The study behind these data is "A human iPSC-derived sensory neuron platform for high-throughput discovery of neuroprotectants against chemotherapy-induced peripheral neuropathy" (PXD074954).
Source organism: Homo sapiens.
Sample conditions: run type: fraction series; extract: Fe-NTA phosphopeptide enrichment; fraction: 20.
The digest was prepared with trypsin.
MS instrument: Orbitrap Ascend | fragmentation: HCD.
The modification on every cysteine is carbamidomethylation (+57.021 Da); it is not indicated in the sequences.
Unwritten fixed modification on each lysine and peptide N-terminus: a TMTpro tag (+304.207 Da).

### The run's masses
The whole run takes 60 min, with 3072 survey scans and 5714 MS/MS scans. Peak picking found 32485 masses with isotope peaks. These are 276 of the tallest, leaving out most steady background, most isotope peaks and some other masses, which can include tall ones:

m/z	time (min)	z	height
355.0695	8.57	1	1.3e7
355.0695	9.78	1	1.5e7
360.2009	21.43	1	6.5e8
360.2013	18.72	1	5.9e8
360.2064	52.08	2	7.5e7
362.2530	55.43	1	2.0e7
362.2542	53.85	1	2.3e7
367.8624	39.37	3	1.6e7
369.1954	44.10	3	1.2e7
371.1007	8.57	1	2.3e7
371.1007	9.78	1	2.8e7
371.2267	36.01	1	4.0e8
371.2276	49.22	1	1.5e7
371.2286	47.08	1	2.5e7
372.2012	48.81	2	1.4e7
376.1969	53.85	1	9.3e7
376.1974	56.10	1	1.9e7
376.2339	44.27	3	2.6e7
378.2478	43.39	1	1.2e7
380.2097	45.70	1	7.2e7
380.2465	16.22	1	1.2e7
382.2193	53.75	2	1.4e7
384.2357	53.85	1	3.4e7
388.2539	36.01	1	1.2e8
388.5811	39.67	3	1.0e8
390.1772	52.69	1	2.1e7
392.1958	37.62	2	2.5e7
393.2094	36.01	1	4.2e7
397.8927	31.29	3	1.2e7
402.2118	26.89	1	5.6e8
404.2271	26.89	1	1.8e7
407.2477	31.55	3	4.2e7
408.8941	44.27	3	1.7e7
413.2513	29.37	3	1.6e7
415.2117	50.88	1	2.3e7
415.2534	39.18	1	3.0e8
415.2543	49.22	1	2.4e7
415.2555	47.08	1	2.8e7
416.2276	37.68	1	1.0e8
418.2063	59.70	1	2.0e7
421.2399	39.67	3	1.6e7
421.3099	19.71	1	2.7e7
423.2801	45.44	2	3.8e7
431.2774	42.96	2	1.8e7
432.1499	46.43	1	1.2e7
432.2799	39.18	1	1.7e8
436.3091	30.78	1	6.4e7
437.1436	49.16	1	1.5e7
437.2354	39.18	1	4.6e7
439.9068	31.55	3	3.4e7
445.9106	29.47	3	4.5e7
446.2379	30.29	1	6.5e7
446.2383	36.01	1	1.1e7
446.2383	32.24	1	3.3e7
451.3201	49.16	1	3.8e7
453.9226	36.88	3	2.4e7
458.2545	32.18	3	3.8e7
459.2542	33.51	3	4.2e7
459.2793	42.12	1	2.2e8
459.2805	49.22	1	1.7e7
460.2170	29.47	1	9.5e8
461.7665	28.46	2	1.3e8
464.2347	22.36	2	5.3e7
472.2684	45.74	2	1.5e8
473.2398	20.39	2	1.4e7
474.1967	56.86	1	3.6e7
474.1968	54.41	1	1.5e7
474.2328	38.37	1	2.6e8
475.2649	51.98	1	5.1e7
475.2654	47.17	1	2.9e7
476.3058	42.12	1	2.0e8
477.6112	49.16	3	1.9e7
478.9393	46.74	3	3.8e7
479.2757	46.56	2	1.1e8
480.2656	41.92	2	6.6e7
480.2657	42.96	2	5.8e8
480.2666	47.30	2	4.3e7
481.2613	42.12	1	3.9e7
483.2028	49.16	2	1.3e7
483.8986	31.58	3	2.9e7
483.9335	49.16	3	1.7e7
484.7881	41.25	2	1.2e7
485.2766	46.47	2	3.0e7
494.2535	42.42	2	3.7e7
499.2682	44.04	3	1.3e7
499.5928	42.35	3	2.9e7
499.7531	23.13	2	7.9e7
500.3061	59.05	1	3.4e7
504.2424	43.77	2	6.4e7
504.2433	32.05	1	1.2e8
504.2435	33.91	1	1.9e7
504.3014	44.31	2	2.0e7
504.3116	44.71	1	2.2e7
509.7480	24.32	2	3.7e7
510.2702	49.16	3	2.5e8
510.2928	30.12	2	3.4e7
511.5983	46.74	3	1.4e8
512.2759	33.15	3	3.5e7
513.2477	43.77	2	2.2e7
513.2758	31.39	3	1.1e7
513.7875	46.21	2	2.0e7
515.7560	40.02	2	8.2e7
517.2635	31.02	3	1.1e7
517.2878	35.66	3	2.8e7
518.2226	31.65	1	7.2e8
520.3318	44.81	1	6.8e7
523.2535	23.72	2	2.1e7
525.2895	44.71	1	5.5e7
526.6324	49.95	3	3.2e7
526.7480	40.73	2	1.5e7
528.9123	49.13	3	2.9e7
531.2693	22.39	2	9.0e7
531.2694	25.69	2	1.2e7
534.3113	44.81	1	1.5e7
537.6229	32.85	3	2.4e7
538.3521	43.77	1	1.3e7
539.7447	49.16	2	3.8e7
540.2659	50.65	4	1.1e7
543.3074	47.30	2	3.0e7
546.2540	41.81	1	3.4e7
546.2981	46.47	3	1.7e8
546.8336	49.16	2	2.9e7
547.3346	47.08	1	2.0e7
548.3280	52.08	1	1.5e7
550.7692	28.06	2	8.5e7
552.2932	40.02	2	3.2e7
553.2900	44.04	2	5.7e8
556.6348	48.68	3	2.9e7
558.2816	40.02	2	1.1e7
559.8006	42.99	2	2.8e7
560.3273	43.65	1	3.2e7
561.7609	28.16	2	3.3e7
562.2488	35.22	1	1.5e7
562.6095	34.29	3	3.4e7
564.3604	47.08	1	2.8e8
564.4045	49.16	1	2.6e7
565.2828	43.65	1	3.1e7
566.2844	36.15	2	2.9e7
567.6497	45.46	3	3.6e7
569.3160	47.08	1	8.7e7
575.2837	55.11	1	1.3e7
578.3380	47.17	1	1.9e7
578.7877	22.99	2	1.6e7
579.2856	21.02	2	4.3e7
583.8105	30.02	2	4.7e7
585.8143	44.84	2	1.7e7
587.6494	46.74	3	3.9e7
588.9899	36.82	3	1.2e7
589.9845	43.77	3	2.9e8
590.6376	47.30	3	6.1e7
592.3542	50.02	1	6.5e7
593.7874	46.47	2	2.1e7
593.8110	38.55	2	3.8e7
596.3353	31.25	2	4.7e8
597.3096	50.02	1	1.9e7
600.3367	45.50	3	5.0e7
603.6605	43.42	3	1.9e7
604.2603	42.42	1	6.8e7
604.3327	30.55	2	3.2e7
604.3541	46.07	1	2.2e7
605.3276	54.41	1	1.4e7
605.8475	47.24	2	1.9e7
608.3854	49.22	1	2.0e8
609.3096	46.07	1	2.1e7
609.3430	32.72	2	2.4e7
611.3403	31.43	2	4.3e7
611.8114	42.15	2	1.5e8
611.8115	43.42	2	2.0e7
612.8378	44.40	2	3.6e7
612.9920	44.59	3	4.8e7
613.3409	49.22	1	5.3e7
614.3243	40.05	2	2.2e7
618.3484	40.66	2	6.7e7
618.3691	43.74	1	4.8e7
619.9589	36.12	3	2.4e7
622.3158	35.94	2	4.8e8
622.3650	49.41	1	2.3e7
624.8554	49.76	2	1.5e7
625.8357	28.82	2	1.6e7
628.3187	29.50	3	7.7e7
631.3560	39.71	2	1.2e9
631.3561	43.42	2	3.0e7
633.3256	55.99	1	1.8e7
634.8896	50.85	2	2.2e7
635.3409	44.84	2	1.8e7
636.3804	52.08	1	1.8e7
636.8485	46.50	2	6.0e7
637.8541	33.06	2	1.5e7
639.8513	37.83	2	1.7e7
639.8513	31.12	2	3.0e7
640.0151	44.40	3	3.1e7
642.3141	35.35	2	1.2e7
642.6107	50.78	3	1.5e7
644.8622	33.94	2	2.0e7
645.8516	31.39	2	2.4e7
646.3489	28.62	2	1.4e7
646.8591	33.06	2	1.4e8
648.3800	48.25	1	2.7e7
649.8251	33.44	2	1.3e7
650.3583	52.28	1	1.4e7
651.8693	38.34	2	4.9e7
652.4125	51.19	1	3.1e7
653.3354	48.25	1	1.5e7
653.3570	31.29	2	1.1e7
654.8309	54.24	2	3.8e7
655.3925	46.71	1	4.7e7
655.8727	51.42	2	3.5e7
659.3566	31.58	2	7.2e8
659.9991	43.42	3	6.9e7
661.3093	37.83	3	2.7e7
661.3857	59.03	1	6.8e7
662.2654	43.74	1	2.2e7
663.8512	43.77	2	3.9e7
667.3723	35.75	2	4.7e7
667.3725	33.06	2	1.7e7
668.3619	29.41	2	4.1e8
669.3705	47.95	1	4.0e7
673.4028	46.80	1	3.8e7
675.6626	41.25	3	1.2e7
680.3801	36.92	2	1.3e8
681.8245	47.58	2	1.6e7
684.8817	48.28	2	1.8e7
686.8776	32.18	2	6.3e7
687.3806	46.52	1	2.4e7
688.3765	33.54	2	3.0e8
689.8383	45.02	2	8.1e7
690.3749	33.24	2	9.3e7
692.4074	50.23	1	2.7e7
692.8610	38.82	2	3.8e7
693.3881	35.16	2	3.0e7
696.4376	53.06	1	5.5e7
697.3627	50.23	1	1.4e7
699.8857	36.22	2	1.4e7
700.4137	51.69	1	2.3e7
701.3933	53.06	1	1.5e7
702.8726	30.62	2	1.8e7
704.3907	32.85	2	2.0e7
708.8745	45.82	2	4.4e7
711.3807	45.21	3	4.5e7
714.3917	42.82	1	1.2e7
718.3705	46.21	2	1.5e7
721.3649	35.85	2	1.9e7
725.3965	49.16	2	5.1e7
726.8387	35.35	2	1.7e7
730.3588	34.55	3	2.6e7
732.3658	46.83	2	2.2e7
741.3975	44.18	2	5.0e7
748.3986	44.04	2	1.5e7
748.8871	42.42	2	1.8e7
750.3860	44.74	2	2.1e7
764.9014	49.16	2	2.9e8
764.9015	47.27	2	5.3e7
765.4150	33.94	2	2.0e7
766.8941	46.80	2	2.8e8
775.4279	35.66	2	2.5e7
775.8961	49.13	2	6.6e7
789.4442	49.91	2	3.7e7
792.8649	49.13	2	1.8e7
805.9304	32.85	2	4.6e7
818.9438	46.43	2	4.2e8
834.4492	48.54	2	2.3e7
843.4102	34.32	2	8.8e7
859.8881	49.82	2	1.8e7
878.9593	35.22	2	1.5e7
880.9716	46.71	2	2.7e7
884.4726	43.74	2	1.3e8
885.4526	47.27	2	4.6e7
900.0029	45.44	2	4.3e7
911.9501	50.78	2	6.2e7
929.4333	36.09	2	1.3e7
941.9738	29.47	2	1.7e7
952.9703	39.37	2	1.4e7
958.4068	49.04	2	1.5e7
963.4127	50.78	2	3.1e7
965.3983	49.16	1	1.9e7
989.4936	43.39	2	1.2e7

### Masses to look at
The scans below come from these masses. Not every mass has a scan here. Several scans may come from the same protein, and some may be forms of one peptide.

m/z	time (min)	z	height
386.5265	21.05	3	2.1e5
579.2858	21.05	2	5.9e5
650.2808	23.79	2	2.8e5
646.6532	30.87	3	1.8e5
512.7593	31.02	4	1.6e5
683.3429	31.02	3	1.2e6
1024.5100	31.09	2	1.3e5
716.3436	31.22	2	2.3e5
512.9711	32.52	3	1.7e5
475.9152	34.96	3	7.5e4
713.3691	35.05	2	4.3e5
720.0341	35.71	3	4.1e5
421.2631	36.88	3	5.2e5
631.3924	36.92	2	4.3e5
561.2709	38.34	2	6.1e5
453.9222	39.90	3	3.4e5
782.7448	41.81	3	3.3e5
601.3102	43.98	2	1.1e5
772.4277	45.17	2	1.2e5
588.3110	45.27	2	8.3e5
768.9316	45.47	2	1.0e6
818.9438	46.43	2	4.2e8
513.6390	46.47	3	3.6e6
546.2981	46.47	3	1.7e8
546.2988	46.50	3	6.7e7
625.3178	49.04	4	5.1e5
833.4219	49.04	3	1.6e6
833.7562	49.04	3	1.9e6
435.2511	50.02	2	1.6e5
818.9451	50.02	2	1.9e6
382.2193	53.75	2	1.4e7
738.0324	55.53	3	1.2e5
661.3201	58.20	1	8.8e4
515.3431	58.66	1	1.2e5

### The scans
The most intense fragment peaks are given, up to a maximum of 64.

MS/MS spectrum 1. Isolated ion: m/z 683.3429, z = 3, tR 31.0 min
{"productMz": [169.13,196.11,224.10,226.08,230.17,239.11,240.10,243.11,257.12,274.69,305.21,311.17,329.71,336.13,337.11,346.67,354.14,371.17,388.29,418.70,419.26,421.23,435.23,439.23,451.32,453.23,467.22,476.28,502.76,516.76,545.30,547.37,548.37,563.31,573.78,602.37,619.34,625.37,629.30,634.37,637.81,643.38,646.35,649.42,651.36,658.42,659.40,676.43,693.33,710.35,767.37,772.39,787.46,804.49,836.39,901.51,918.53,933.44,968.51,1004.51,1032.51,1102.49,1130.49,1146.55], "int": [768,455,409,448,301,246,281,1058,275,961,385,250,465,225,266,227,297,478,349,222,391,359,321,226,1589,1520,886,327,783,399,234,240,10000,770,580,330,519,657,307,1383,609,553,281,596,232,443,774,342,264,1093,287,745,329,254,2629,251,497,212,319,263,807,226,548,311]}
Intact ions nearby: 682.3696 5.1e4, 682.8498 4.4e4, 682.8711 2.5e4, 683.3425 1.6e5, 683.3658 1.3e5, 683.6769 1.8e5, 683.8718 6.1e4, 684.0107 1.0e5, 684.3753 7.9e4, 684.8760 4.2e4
Peptide call: NGSM[Oxidation]GS[Phospho]PVNQQPK [very high]
Source protein: Protein FAM219A (FAM219A, Q8IW50)
Annotated peaks:
243.11,int NQ
257.12,int QQ
274.69,y2++
305.21,tag ion
311.17,int PVN
371.17,int NQQ
419.26,b1
439.23,int PVNQ
451.32,y1
476.28,b2
545.30,b3-H2O
548.37,y2
563.31,b3
646.35,b4-CH4SO
658.42,y3-H2O
659.40,y3-NH3
676.43,y3
693.33,b4-NH3
710.35,b4
767.37,b5
787.46,y4-NH3
804.49,y4
836.39,b6-H3PO4
901.51,y5-NH3
918.53,y5
933.44,b7-H3PO4
1032.51,b8-H3PO4
1102.49,a8
1130.49,b8
1146.55,b9-H3PO4

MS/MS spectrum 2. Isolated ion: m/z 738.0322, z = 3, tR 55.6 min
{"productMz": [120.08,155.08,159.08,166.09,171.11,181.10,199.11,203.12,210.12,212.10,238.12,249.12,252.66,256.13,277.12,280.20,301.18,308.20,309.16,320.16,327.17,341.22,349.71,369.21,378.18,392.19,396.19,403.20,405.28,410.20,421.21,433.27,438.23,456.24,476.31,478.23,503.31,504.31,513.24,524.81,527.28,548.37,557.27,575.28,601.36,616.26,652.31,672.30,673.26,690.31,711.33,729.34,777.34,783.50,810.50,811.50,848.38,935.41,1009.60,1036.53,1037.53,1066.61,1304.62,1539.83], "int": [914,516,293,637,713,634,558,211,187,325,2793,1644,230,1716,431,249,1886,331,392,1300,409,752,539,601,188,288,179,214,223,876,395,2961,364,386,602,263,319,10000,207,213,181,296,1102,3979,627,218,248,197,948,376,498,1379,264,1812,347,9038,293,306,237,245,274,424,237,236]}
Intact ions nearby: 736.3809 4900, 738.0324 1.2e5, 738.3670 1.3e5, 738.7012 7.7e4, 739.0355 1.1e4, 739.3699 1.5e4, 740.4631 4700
Peptide call: QAPPLPTGLSASDPGTAT[Phospho]F [high]; or QAPPLPTGLSASDPGT[Phospho]ATF [very low]
Same sequence; the site is what is uncertain.
Source protein: Isoform 3 of Nuclear factor 1 X-type (NFIX, Q14938-3) (or a close relative)
Annotated peaks, assuming the first:
120.08,Imm-F
155.08,int PG
159.08,int TG
166.09,y1
171.11,int GL
181.10,int PT-H2O
199.11,int PT
238.12,int PTG-H2O
249.12,y2-H3PO4
256.13,int PTG
308.20,int PPL
320.16,y3-H3PO4
327.17,int PGTA
369.21,int LPTG
405.28,a1
421.21,y4-H3PO4
433.27,b1
456.24,int PTGLS
476.31,a2
478.23,y5-H3PO4
504.31,b2
527.28,int PTGLSA
575.28,y6-H3PO4
601.36,b3
673.26,y6
690.31,y7-H3PO4
777.34,y8-H3PO4
783.50,a5
811.50,b5
848.38,y9-H3PO4
935.41,y10-H3PO4
1009.60,b7
1066.61,b8
1539.83,b13

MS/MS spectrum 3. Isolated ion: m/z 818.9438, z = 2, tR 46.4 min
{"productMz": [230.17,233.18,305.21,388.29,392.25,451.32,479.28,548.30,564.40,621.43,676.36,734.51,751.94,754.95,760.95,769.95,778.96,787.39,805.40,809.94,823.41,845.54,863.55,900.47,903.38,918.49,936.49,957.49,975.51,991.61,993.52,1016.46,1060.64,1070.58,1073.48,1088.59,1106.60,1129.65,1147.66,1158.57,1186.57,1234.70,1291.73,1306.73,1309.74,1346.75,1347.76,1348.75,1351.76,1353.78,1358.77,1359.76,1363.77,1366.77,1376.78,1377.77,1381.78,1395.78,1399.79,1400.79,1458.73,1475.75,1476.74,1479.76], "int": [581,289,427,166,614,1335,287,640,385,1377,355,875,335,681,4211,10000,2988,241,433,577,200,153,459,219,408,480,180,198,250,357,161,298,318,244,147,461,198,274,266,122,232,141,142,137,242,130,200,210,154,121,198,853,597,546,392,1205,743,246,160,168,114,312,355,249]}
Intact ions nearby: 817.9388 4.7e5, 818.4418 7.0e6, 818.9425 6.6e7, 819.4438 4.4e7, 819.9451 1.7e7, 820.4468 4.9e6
Peptide call: SSS[Phospho]QELGLK [very high]
Source protein: SPARC-like protein 1 (SPARCL1, Q14515)
Annotated peaks:
305.21,tag ion
392.25,b1
451.32,y1
479.28,b2
548.30,b3-H3PO4
564.40,y2
621.43,y3
676.36,b4-H3PO4
734.51,y4
769.95,prec-H3PO4++
805.40,b5-H3PO4
809.94,prec-H2O++
845.54,y5-H2O
863.55,y5
903.38,b5
918.49,b6-H3PO4
975.51,b7-H3PO4
991.61,y6
1016.46,b6
1060.64,y7-H3PO4
1073.48,b7
1088.59,b8-H3PO4
1147.66,y8-H3PO4
1158.57,a8
1186.57,b8

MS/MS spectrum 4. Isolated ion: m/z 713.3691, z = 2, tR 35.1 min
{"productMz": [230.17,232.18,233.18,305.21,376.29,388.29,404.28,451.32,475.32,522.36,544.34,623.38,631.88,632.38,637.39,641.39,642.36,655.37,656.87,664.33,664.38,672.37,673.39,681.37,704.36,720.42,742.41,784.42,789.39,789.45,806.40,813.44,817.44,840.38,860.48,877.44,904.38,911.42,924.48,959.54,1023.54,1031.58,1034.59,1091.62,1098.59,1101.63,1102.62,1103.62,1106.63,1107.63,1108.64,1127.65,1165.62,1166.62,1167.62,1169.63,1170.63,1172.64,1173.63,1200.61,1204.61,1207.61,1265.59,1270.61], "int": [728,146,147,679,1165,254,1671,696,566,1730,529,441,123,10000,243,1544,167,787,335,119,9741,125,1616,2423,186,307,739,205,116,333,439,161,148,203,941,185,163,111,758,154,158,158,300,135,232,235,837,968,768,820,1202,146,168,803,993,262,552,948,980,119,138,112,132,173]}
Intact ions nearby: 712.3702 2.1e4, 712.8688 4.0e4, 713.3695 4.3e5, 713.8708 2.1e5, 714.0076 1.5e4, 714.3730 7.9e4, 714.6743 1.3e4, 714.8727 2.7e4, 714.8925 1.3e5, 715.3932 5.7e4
Peptide call: VAS[Phospho]M[Oxidation]DAK [very high]
Source protein: NAC-alpha domain-containing protein 1 (NACAD, O15069)
Annotated peaks:
305.21,tag ion
376.29,a1
404.28,b1
451.32,y1
475.32,b2
522.36,y2
544.34,b3-H3PO4
637.39,y3
664.38,prec-H3PO4++
681.37,prec-CH4SO++
704.36,prec-H2O++
720.42,y4-CH4SO
784.42,y4
806.40,b5-H3PO4
840.38,b5-CH4SO
877.44,b6-H3PO4
904.38,b5
911.42,b6-CH4SO
924.48,y6-H3PO4

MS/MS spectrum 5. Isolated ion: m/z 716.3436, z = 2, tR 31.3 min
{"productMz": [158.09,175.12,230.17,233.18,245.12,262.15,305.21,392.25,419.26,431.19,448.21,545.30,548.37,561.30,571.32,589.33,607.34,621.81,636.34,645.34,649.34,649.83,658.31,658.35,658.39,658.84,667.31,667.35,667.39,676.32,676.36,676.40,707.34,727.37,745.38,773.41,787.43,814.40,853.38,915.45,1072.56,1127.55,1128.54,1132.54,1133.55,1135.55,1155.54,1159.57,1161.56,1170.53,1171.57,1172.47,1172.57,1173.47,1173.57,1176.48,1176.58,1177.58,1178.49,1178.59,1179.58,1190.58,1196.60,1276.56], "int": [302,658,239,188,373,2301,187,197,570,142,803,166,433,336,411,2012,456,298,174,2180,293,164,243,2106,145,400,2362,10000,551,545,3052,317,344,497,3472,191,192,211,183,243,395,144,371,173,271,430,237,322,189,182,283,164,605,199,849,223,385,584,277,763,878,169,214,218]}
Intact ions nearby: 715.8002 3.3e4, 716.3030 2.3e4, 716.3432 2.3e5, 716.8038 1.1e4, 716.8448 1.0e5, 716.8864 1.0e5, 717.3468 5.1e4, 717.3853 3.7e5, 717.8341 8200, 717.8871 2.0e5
Peptide call: NTS[Phospho]PSLGESR [high]
Source protein: Three-prime repair exonuclease 1 (TREX1, Q9NSU2)
Annotated peaks:
158.09,y1-NH3
175.12,y1
245.12,y2-NH3
262.15,y2
305.21,tag ion
419.26,b1
431.19,y4-NH3
448.21,y4
561.30,y5
589.33,b3-H3PO4
667.35,prec-H3PO4++
707.34,prec-H2O++
727.37,y7-H2O
745.38,y7
773.41,b5-H3PO4
814.40,y8-H3PO4
853.38,b5-H2O
915.45,y9-H3PO4
1072.56,b8-H3PO4
1170.53,b8

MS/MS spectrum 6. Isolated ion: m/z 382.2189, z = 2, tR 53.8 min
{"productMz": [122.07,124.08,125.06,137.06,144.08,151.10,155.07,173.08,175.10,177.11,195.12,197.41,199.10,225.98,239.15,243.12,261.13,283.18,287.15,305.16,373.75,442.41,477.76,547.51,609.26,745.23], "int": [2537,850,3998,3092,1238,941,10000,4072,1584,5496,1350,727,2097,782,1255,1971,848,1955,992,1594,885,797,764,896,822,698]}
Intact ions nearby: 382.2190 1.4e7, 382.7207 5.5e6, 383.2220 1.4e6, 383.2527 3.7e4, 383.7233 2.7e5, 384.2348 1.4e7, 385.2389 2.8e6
Peptide call: no reliable match

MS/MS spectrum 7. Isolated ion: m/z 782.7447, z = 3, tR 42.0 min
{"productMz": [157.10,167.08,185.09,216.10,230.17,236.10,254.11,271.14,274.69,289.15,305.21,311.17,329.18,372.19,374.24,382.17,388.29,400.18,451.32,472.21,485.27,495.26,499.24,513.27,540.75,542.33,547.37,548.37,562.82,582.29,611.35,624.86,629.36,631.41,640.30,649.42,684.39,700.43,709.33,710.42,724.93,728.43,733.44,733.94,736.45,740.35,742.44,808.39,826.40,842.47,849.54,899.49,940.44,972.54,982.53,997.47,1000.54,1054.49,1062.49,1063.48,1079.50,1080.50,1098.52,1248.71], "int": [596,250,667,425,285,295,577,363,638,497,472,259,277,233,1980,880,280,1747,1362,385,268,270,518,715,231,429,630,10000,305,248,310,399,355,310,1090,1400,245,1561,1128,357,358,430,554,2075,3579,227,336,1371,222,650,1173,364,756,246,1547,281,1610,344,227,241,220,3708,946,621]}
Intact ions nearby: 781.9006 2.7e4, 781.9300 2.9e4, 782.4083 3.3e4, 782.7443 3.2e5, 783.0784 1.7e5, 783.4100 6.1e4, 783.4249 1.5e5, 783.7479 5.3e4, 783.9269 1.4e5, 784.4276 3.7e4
Peptide call: S[Phospho]PASVNGTPSSQLSTPK [very high]
Source protein: Serine/threonine-protein kinase DCLK2 (DCLK2, Q8N568)
Annotated peaks:
157.10,int PS-CO
167.08,int PS-H2O
185.09,int PS
216.10,int SQ
271.14,int VNG
274.69,y2++
305.21,tag ion
311.17,int SQL-H2O
329.18,int SQL
372.19,int ASVN
400.18,int PSSQ
451.32,y1
472.21,b1
513.27,int PSSQL
542.33,b3-H3PO4
548.37,y2
624.86,y9++
629.36,b4-H3PO4
631.41,y3-H2O
640.30,b3
649.42,y3
709.33,b4-H2O
728.43,b5-H3PO4
736.45,y4
808.39,b5-H2O
826.40,b5
842.47,b6-H3PO4
849.54,y5
899.49,b7-H3PO4
940.44,b6
997.47,b7
1000.54,b8-H3PO4
1080.50,b8-H2O
1098.52,b8
1248.71,y9

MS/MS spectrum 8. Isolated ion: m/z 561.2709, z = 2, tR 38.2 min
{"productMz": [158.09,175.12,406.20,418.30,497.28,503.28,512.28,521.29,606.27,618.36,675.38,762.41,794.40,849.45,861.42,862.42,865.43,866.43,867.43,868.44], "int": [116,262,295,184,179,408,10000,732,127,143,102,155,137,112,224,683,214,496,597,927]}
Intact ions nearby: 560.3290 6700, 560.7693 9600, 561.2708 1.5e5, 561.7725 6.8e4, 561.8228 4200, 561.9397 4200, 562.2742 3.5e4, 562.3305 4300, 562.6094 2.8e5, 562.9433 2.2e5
Peptide call: LMS[Phospho]GSSR [very high]
Source protein: FERM domain-containing protein 5 (FRMD5, Q7Z6J6)
Annotated peaks:
158.09,y1-NH3
175.12,y1
406.20,y4
418.30,b1
512.28,prec-H3PO4++
606.27,y6-H3PO4
618.36,b3-H3PO4
675.38,b4-H3PO4
762.41,b5-H3PO4
849.45,b6-H3PO4

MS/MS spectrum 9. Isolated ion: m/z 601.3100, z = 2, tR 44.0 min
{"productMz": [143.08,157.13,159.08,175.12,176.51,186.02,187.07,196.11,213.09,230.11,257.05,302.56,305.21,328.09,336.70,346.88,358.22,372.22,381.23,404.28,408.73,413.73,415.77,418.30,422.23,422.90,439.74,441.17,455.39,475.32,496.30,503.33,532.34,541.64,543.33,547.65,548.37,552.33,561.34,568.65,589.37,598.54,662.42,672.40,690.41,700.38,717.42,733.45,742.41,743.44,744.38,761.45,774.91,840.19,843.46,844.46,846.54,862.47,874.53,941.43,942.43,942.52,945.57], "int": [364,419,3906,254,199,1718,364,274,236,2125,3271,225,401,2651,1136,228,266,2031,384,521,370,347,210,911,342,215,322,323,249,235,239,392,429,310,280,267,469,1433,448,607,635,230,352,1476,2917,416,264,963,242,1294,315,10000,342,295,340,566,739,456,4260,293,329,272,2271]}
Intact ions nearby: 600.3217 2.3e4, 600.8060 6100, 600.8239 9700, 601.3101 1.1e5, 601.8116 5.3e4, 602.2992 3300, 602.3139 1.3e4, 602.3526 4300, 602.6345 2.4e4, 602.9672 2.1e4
Peptide call: LGGGTAIAAS[Phospho] [very high]
Source protein: Sterol regulatory element-binding protein 2 (SREBF2, Q12772)
Annotated peaks:
143.08,int AA
159.08,y2-H3PO4
186.02,y1
230.11,y3-H3PO4
257.05,y2
305.21,tag ion
328.09,y3
418.30,b1
441.17,y4
475.32,b2
532.34,b3
589.37,b4
662.42,a5
672.40,b5-H2O
690.41,b5
733.45,a6
743.44,b6-H2O
761.45,b6
846.54,a7
874.53,b7
945.57,b8

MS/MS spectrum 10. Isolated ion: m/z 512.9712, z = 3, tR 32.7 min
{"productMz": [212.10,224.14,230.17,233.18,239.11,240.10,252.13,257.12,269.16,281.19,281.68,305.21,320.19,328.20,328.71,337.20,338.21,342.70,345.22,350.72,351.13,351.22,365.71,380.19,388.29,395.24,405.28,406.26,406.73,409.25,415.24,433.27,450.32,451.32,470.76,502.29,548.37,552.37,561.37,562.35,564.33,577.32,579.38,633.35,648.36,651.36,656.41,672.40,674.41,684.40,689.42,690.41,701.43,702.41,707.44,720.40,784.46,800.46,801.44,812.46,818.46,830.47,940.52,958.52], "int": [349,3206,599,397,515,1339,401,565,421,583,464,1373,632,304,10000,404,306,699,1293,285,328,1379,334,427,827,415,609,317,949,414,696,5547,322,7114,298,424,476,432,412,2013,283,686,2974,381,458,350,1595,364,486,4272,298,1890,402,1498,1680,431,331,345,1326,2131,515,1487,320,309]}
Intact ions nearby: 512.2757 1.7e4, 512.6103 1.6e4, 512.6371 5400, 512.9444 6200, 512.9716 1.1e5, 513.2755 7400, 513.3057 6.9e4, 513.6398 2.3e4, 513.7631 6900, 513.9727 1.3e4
Peptide call: unidentified

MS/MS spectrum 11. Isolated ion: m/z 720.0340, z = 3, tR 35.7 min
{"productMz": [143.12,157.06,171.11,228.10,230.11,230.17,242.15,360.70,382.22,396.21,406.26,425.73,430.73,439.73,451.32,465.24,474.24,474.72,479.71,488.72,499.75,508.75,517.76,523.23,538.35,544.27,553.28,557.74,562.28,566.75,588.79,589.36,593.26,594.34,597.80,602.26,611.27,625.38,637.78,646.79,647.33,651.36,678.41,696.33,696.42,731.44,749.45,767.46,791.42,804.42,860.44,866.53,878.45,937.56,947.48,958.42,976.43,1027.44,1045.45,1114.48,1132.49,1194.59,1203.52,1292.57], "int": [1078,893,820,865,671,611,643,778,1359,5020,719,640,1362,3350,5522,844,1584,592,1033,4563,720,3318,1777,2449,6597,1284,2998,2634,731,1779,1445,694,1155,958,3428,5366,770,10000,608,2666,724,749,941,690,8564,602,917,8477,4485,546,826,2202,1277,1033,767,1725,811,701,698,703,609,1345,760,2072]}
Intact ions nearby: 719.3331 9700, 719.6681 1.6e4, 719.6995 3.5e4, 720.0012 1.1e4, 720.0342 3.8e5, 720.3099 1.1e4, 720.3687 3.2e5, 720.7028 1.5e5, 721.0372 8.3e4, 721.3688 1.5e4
Peptide call: TSTGS[Phospho]ASSSAAVAASSK [very high]
Source protein: CAP-Gly domain-containing linker protein 2 (CLIP2, Q9UDT6)
Annotated peaks:
143.12,int AV-CO
171.11,int AV
230.11,int SAA
242.15,int AAV
406.26,b1
451.32,y1
538.35,y2
594.34,b3
625.38,y3
651.36,b4
678.41,y4-H2O
696.42,y4
749.45,y5-H2O
767.46,y5
791.42,b6-H3PO4
866.53,y6
878.45,b7-H3PO4
937.56,y7
958.42,b7-H2O
976.43,b7
1045.45,b8-H2O
1132.49,b9-H2O
1194.59,b11-H3PO4
1203.52,b10-H2O
1292.57,b11

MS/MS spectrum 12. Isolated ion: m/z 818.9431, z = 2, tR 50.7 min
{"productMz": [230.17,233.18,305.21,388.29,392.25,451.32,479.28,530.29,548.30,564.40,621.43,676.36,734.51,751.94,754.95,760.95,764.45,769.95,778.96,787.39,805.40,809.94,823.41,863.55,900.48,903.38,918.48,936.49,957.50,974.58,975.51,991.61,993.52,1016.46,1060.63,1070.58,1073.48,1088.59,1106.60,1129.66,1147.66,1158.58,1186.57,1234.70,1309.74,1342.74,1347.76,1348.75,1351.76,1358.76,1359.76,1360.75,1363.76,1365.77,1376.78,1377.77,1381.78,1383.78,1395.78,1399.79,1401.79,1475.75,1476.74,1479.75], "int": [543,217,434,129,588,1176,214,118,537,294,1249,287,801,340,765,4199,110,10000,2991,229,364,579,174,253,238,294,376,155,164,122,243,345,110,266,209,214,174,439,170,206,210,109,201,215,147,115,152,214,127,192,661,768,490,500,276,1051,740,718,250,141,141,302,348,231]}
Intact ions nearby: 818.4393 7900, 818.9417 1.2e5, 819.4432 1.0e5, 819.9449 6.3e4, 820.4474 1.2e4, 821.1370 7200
Same precursor as scan 3, but 4 min later. Recurring here: scan 3's b7, b8, y1, y2, y3, y4, y5 and y6.
Peptide call: SSS[Phospho]QELGLK [very high]
Source protein: SPARC-like protein 1 (SPARCL1, Q14515)
Annotated peaks:
305.21,tag ion
392.25,b1
451.32,y1
479.28,b2
548.30,b3-H3PO4
564.40,y2
621.43,y3
676.36,b4-H3PO4
734.51,y4
769.95,prec-H3PO4++
805.40,b5-H3PO4
809.94,prec-H2O++
863.55,y5
903.38,b5
918.48,b6-H3PO4
974.58,y6-NH3
975.51,b7-H3PO4
991.61,y6
1016.46,b6
1060.63,y7-H3PO4
1073.48,b7
1088.59,b8-H3PO4
1147.66,y8-H3PO4
1186.57,b8

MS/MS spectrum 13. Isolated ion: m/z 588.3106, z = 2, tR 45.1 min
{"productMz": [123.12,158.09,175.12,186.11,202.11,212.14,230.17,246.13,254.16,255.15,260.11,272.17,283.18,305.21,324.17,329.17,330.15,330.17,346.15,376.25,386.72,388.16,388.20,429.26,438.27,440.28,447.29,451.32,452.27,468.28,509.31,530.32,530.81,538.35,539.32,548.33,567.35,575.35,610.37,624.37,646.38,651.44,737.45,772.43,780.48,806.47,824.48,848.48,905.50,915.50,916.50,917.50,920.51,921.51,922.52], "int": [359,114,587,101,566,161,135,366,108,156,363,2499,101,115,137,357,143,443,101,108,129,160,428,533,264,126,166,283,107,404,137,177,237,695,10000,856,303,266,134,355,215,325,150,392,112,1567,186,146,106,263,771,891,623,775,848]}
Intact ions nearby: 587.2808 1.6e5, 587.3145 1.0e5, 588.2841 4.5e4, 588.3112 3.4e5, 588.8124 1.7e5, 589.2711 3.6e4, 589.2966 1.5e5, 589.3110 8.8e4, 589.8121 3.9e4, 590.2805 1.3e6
Peptide call: YVGLS[Phospho]PR [very high]
Source protein: Isoform 5 of Nuclear factor 1 B-type (NFIB, O00712-5) (or a close relative)
Annotated peaks:
158.09,y1-NH3
175.12,y1
254.16,y2-H2O
255.15,y2-NH3
272.17,y2
305.21,tag ion
440.28,a1
468.28,b1
539.32,prec-H3PO4++
567.35,b2
610.37,y6-H3PO4
624.37,b3
737.45,b4
806.47,b5-H3PO4

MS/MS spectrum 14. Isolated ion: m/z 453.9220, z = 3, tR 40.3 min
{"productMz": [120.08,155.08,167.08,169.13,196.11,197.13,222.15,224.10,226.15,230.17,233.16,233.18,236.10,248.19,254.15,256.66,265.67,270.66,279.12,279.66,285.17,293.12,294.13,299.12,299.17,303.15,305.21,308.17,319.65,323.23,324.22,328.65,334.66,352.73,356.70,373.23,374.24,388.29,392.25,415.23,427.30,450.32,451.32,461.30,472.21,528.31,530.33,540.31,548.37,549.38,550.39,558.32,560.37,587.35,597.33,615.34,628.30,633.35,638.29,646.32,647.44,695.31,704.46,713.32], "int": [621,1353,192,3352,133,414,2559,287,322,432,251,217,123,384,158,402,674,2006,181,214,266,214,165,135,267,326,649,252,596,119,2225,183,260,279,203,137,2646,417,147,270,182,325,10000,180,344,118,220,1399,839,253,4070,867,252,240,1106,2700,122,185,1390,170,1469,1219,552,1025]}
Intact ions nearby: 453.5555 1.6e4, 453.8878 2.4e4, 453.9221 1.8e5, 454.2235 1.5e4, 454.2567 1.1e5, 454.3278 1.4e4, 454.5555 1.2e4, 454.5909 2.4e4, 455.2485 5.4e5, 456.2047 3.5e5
Peptide call: S[Phospho]PSGPVK [very high]
Source protein: Ashwin (C2orf49, Q9BVC5)
Annotated peaks:
155.08,int GP
169.13,int PV-CO
197.13,int PV
254.15,int GPV
305.21,tag ion
324.22,y3++
352.73,y4++
451.32,y1
472.21,b1
550.39,y2
558.32,b3-H3PO4
615.34,b4-H3PO4
628.30,a3
638.29,b3-H2O
647.44,y3
695.31,b4-H2O
704.46,y4
713.32,b4

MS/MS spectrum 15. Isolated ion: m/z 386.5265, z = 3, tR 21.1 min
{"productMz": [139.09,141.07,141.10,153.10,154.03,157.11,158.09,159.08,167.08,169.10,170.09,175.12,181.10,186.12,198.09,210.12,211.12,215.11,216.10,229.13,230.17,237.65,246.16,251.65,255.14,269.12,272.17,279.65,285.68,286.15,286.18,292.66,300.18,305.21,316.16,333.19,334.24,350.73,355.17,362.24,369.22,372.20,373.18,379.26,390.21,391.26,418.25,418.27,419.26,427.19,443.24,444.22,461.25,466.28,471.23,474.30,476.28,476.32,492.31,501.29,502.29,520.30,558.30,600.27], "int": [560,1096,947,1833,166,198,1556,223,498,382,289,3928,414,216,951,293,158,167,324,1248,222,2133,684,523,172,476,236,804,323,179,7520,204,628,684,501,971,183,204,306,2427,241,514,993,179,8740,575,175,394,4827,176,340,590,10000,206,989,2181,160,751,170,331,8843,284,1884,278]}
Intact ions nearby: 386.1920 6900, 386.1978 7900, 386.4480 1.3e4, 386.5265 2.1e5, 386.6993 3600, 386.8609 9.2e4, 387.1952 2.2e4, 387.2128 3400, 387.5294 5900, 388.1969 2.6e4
Peptide call: GGT[Phospho]PAGSAR [very high]
Source protein: Dihydropyrimidinase-related protein 3 (DPYSL3, Q14195)
Annotated peaks:
141.07,int SA-H2O
141.10,int PA-CO
157.11,y1-H2O
158.09,y1-NH3
159.08,int SA
169.10,int PA
175.12,y1
198.09,int AGS-H2O
216.10,int AGS
229.13,y2-NH3
246.16,y2
279.65,y6++
305.21,tag ion
316.16,y3-NH3
333.19,y3
334.24,a1
362.24,b1
372.20,y4-H2O
373.18,y4-NH3
390.21,y4
391.26,a2
419.26,b2
443.24,y5-H2O
444.22,y5-NH3
461.25,y5
502.29,b3-H3PO4
558.30,y6
600.27,b3

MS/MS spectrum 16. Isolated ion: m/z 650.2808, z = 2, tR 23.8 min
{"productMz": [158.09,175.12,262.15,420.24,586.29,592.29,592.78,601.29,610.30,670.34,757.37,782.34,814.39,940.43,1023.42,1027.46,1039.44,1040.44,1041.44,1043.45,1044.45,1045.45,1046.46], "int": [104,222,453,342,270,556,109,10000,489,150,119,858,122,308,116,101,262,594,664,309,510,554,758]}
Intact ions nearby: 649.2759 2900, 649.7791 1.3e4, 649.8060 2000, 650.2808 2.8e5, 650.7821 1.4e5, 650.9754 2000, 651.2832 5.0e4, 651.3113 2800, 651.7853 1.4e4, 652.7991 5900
Peptide call: DYSSGGS[Phospho]SR [high]
Source protein: 182 kDa tankyrase-1-binding protein (TNKS1BP1, Q9C0C2)
Annotated peaks:
158.09,y1-NH3
175.12,y1
262.15,y2
420.24,b1
601.29,prec-H3PO4++
670.34,b3
757.37,b4
782.34,y8-H3PO4
814.39,b5
940.43,b7-H3PO4
1027.46,b8-H3PO4

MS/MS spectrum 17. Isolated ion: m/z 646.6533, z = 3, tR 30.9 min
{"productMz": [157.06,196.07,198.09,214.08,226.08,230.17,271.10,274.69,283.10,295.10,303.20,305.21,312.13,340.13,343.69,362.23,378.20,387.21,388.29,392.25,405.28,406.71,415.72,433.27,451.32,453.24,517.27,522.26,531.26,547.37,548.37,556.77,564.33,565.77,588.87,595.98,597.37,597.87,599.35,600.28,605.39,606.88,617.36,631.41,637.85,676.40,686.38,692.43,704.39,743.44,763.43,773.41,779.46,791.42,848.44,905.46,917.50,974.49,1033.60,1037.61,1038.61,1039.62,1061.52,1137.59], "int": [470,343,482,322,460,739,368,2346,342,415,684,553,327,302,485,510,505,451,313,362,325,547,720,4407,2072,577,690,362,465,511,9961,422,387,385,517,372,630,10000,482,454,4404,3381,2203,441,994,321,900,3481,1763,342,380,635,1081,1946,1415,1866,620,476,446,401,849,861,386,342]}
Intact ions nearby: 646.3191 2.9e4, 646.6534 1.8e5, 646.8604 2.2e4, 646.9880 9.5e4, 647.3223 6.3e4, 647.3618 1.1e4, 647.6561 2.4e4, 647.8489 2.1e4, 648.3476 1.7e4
Peptide call: GAPSSSGGS[Phospho]SSSGPK [low]; or GAPSSSGGSS[Phospho]SSGPK [low]
Same sequence; the site is what is uncertain.
Source protein: Serine/threonine-protein kinase DCLK2 (DCLK2, Q8N568)
Annotated peaks, assuming the first:
274.69,y2++
303.20,y3++
305.21,tag ion
362.23,b1
405.28,a2
433.27,b2
451.32,y1
548.37,y2
599.35,b4-H2O
605.39,y3
617.36,b4
676.40,a5
686.38,b5-H2O
692.43,y4
704.39,b5
763.43,a6
773.41,b6-H2O
779.46,y5
791.42,b6
848.44,b7
905.46,b8
974.49,b9-H3PO4
1061.52,b10-H3PO4

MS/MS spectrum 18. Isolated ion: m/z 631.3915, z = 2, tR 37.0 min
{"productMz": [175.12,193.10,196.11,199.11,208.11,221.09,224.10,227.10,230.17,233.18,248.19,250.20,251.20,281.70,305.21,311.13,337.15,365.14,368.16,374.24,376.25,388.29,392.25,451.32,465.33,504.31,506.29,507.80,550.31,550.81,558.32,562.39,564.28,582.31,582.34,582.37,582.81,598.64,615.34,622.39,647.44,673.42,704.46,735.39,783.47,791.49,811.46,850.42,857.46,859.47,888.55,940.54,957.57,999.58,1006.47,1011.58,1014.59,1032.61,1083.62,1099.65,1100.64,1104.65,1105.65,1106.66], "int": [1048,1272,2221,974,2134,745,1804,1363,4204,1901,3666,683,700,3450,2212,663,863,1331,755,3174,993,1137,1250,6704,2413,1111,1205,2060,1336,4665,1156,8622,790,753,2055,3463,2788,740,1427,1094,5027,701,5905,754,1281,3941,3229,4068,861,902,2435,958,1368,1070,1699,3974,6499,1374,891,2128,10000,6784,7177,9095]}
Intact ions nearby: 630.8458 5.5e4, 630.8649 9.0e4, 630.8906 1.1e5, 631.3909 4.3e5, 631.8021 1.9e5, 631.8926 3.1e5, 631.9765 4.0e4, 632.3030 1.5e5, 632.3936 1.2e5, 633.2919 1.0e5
Compared with scan 14, this peptide measures about 97.98 Da lighter. Recurring here: that scan's y1, y3 and y4. Moved by the same mass: scan 14's b1 to 374.24, b4 to 615.34.
Peptide call: S[Dehydrated]PSGPVK [high]
Source protein: Ashwin (C2orf49, Q9BVC5)
Annotated peaks:
305.21,tag ion
374.24,b1
451.32,y1
558.32,b3
615.34,b4
622.39,prec-H2O++
647.44,y3
704.46,y4
783.47,a6
791.49,y5
811.46,b6
888.55,y6

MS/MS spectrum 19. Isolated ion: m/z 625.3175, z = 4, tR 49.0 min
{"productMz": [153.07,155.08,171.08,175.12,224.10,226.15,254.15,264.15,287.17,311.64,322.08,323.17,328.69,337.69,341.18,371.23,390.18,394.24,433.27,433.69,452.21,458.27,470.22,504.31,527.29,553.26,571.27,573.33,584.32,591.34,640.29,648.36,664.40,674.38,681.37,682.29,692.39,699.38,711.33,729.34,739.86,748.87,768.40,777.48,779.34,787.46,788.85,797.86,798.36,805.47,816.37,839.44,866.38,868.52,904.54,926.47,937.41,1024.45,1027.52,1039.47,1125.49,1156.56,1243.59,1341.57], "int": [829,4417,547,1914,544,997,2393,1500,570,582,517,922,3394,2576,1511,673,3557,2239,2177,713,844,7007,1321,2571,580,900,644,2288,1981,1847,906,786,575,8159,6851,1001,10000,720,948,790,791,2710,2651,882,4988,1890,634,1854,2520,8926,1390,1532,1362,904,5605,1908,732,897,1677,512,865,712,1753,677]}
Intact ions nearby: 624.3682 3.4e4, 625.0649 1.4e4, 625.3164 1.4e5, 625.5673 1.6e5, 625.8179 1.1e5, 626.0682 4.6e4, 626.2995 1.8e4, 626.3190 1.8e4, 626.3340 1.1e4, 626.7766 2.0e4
Peptide call: GAASTLVPGVSETSASPGS[Phospho]PSVR [very high]
Source protein: Helicase SRCAP (SRCAP, Q6ZRS2)
Annotated peaks:
155.08,int PG
175.12,y1
254.15,int VPG
264.15,y5-H3PO4++
322.08,int PGS[Phospho]
341.18,y7-H3PO4++
390.18,y7++
433.27,b2
433.69,y8++
458.27,y4
470.22,int PGVSE
504.31,b3
527.29,y5-H3PO4
571.27,int PGVSET
573.33,b4-H2O
584.32,y6-H3PO4
591.34,b4
664.40,a5
674.38,b5-H2O
681.37,y7-H3PO4
682.29,y6
692.39,b5
748.87,y16-H3PO4++
768.40,y8-H3PO4
777.48,a6
779.34,y7
787.46,b6-H2O
788.85,y16-H2O++
797.86,y16++
798.36,y16++ isotope
805.47,b6
839.44,y9-H3PO4
866.38,y8
904.54,b7
926.47,y10-H3PO4
937.41,y9
1024.45,y10
1027.52,y11-H3PO4
1125.49,y11
1156.56,y12-H3PO4
1243.59,y13-H3PO4
1341.57,y13

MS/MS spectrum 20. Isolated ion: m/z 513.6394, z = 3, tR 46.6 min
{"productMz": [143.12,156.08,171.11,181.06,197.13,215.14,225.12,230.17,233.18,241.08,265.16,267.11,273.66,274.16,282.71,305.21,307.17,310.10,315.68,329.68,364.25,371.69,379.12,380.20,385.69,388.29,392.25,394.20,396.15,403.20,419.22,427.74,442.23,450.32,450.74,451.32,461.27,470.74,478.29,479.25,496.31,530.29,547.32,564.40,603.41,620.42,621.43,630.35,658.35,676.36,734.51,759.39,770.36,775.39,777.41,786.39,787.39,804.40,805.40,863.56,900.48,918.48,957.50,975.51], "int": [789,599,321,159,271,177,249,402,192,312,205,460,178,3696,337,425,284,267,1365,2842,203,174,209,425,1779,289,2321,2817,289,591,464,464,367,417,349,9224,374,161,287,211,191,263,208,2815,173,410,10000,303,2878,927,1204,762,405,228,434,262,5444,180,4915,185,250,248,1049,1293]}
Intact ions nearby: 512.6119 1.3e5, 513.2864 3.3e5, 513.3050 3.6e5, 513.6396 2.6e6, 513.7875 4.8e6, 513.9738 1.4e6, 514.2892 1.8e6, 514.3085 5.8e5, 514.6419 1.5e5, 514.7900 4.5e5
Peptide call: SS[Dehydrated]SQELGLK [low]; or SSS[Dehydrated]QELGLK [low]
Same sequence; the site is what is uncertain.
Source protein: SPARC-like protein 1 (SPARCL1, Q14515)
Annotated peaks, assuming the first:
143.12,int LG-CO
171.11,int LG
282.71,y2++
305.21,tag ion
364.25,a1
392.25,b1
451.32,y1
461.27,b2
496.31,y6++
530.29,b3-H2O
564.40,y2
603.41,y3-H2O
621.43,y3
658.35,b4-H2O
676.36,b4
734.51,y4
777.41,a5
787.39,b5-H2O
805.40,b5
863.56,y5
900.48,b6-H2O
918.48,b6
957.50,b7-H2O
975.51,b7

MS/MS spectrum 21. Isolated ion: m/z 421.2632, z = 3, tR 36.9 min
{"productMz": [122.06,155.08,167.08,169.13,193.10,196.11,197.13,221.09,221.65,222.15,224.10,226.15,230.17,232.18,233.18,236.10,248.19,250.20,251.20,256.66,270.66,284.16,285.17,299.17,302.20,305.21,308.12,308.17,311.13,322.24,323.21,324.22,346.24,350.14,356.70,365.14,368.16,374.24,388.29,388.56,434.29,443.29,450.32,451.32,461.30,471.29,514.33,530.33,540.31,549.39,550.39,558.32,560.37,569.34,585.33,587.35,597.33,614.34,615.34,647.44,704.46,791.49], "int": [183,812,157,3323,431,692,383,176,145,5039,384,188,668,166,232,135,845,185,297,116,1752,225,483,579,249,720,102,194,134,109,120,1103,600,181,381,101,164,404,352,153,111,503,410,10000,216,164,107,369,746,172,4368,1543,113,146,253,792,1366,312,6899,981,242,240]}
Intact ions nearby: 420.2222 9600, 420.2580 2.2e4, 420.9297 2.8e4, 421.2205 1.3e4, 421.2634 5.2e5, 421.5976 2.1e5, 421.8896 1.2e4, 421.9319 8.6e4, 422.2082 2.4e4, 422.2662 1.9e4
The same neutral mass as scan 18, at another charge and at about the same time. Recurring here: scan 18's b1, b3, b4, y1, y3, y4 and y5.
Peptide call: S[Dehydrated]PSGPVK [high]
Source protein: Ashwin (C2orf49, Q9BVC5)
Annotated peaks:
155.08,int GP
169.13,int PV-CO
197.13,int PV
305.21,tag ion
324.22,y3++
346.24,a1
374.24,b1
434.29,y1-NH3
443.29,a2
451.32,y1
471.29,b2
530.33,a3
540.31,b3-H2O
550.39,y2
558.32,b3
587.35,a4
597.33,b4-H2O
615.34,b4
647.44,y3
704.46,y4
791.49,y5

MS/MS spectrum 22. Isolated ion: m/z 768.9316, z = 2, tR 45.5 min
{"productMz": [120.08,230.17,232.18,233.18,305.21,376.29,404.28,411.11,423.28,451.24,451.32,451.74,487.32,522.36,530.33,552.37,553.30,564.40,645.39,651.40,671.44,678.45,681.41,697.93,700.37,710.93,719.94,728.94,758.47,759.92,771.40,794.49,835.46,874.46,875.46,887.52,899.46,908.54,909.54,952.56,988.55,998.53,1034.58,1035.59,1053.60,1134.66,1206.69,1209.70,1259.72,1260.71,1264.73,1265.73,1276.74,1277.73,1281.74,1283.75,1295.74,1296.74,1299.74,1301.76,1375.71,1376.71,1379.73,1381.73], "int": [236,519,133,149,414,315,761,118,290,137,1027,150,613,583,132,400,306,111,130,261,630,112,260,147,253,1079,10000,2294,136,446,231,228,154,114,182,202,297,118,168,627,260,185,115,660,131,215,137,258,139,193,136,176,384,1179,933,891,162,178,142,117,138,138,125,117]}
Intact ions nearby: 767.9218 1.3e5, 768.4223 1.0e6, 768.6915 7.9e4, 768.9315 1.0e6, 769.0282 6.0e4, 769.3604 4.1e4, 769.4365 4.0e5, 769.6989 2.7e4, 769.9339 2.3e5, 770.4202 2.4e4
Peptide call: VT[Phospho]GTLETK [very high]
Source protein: Non-selective voltage-gated ion channel VDAC2 (VDAC2, P45880)
Annotated peaks:
305.21,tag ion
376.29,a1
404.28,b1
451.32,y1
487.32,b2-H3PO4
552.37,y2
645.39,b4-H3PO4
681.41,y3
719.94,prec-H3PO4++
758.47,b5-H3PO4
759.92,prec-H2O++
794.49,y4
887.52,b6-H3PO4
952.56,y6
1035.59,y7-H3PO4

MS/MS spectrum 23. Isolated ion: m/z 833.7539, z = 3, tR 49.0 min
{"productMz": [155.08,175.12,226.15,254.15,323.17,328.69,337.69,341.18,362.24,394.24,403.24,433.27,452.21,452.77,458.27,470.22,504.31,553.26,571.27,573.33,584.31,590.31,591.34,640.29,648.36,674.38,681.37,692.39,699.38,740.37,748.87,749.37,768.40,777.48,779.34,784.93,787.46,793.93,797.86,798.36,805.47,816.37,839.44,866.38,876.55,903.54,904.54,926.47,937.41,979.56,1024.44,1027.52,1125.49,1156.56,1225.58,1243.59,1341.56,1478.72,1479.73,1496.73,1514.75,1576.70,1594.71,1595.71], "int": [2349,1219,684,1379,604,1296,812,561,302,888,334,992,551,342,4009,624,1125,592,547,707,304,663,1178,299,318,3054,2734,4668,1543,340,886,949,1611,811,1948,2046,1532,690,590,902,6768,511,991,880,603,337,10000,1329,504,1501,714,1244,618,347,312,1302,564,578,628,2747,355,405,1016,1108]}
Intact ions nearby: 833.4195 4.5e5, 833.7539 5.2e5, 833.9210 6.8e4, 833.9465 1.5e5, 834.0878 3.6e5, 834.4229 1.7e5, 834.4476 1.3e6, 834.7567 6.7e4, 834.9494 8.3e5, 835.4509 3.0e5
Peptide call: GAASTLVPGVSETSASPGS[Phospho]PSVR at M+1 [very high]
Source protein: Helicase SRCAP (SRCAP, Q6ZRS2)
Annotated peaks:
155.08,int PG
175.12,y1
254.15,int VPG
341.18,int PGVS
362.24,b1
433.27,b2
458.27,y4
470.22,int PGVSE
504.31,b3
571.27,int PGVSET
573.33,b4-H2O
584.31,y6-H3PO4
591.34,b4
674.38,b5-H2O
681.37,y7-H3PO4
692.39,b5
748.87,y16-H3PO4++
749.37,y16-H3PO4++ isotope
768.40,y8-H3PO4
777.48,a6
779.34,y7
787.46,b6-H2O
797.86,y16++
798.36,y16++ isotope
805.47,b6
839.44,y9-H3PO4
866.38,y8
876.55,a7
904.54,b7
926.47,y10-H3PO4
937.41,y9
1024.44,y10
1027.52,y11-H3PO4
1125.49,y11
1156.56,y12-H3PO4
1243.59,y13-H3PO4
1341.56,y13
1496.73,y16-H3PO4
1576.70,y16-H2O
1594.71,y16
1595.71,y16 isotope

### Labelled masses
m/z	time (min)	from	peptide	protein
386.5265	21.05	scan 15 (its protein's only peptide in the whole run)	GGT[Phospho]PAGSAR	DPYSL3 (rests on one peptide)
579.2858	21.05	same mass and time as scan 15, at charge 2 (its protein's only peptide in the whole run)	GGT[Phospho]PAGSAR	DPYSL3 (rests on one peptide)
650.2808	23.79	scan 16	DYSSGGS[Phospho]SR	TNKS1BP1
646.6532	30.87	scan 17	GAPSSSGGS[Phospho]SSSGPK (site uncertain)	DCLK2
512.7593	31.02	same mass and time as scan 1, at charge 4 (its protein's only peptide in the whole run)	NGSM[Oxidation]GS[Phospho]PVNQQPK	FAM219A (rests on one peptide)
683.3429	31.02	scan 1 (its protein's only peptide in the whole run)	NGSM[Oxidation]GS[Phospho]PVNQQPK	FAM219A (rests on one peptide)
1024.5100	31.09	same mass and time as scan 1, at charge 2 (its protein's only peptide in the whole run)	NGSM[Oxidation]GS[Phospho]PVNQQPK	FAM219A (rests on one peptide)
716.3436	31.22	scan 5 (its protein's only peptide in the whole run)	NTS[Phospho]PSLGESR	TREX1 (rests on one peptide)
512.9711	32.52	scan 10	no label	-
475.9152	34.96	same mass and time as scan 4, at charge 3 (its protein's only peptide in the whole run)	VAS[Phospho]M[Oxidation]DAK	NACAD (rests on one peptide)
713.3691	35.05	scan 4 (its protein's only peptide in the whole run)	VAS[Phospho]M[Oxidation]DAK	NACAD (rests on one peptide)
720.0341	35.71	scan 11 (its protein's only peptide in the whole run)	TSTGS[Phospho]ASSSAAVAASSK	CLIP2 (rests on one peptide)
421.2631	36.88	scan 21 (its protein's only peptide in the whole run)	S[Dehydrated]PSGPVK	C2orf49 (rests on one peptide)
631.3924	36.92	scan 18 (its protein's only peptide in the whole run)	S[Dehydrated]PSGPVK	C2orf49 (rests on one peptide)
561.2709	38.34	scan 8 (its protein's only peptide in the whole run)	LMS[Phospho]GSSR	FRMD5 (rests on one peptide)
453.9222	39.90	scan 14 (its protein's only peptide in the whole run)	S[Phospho]PSGPVK	C2orf49 (rests on one peptide)
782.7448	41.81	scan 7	S[Phospho]PASVNGTPSSQLSTPK	DCLK2
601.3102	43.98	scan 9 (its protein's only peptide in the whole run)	LGGGTAIAAS[Phospho]	SREBF2 (rests on one peptide)
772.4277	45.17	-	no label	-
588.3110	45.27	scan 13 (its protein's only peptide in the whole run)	YVGLS[Phospho]PR	NFIB (or a close relative) (rests on one peptide)
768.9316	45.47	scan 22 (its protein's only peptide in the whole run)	VT[Phospho]GTLETK	VDAC2 (rests on one peptide)
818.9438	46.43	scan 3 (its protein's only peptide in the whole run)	SSS[Phospho]QELGLK	SPARCL1 (rests on one peptide)
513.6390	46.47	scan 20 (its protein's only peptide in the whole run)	SS[Dehydrated]SQELGLK (site uncertain)	SPARCL1 (rests on one peptide)
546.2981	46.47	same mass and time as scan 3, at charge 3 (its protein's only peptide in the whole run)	SSS[Phospho]QELGLK	SPARCL1 (rests on one peptide)
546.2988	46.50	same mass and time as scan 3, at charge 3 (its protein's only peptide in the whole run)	SSS[Phospho]QELGLK	SPARCL1 (rests on one peptide)
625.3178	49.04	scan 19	GAASTLVPGVSETSASPGS[Phospho]PSVR	SRCAP
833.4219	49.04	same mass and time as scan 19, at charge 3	GAASTLVPGVSETSASPGS[Phospho]PSVR	SRCAP
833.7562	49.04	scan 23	GAASTLVPGVSETSASPGS[Phospho]PSVR at M+1	SRCAP
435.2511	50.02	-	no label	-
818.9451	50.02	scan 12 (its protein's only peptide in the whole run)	SSS[Phospho]QELGLK	SPARCL1 (rests on one peptide)
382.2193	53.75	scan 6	no label	-
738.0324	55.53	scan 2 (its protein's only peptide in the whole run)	QAPPLPTGLSASDPGTAT[Phospho]F (site uncertain)	NFIX (or a close relative) (rests on one peptide)
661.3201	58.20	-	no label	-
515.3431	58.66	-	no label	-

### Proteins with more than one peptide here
- Scans 7 and 17: 2 peptides of Serine/threonine-protein kinase DCLK2 (DCLK2, Q8N568). These scans cover residues 26-40 and 317-333 of its 766 residues.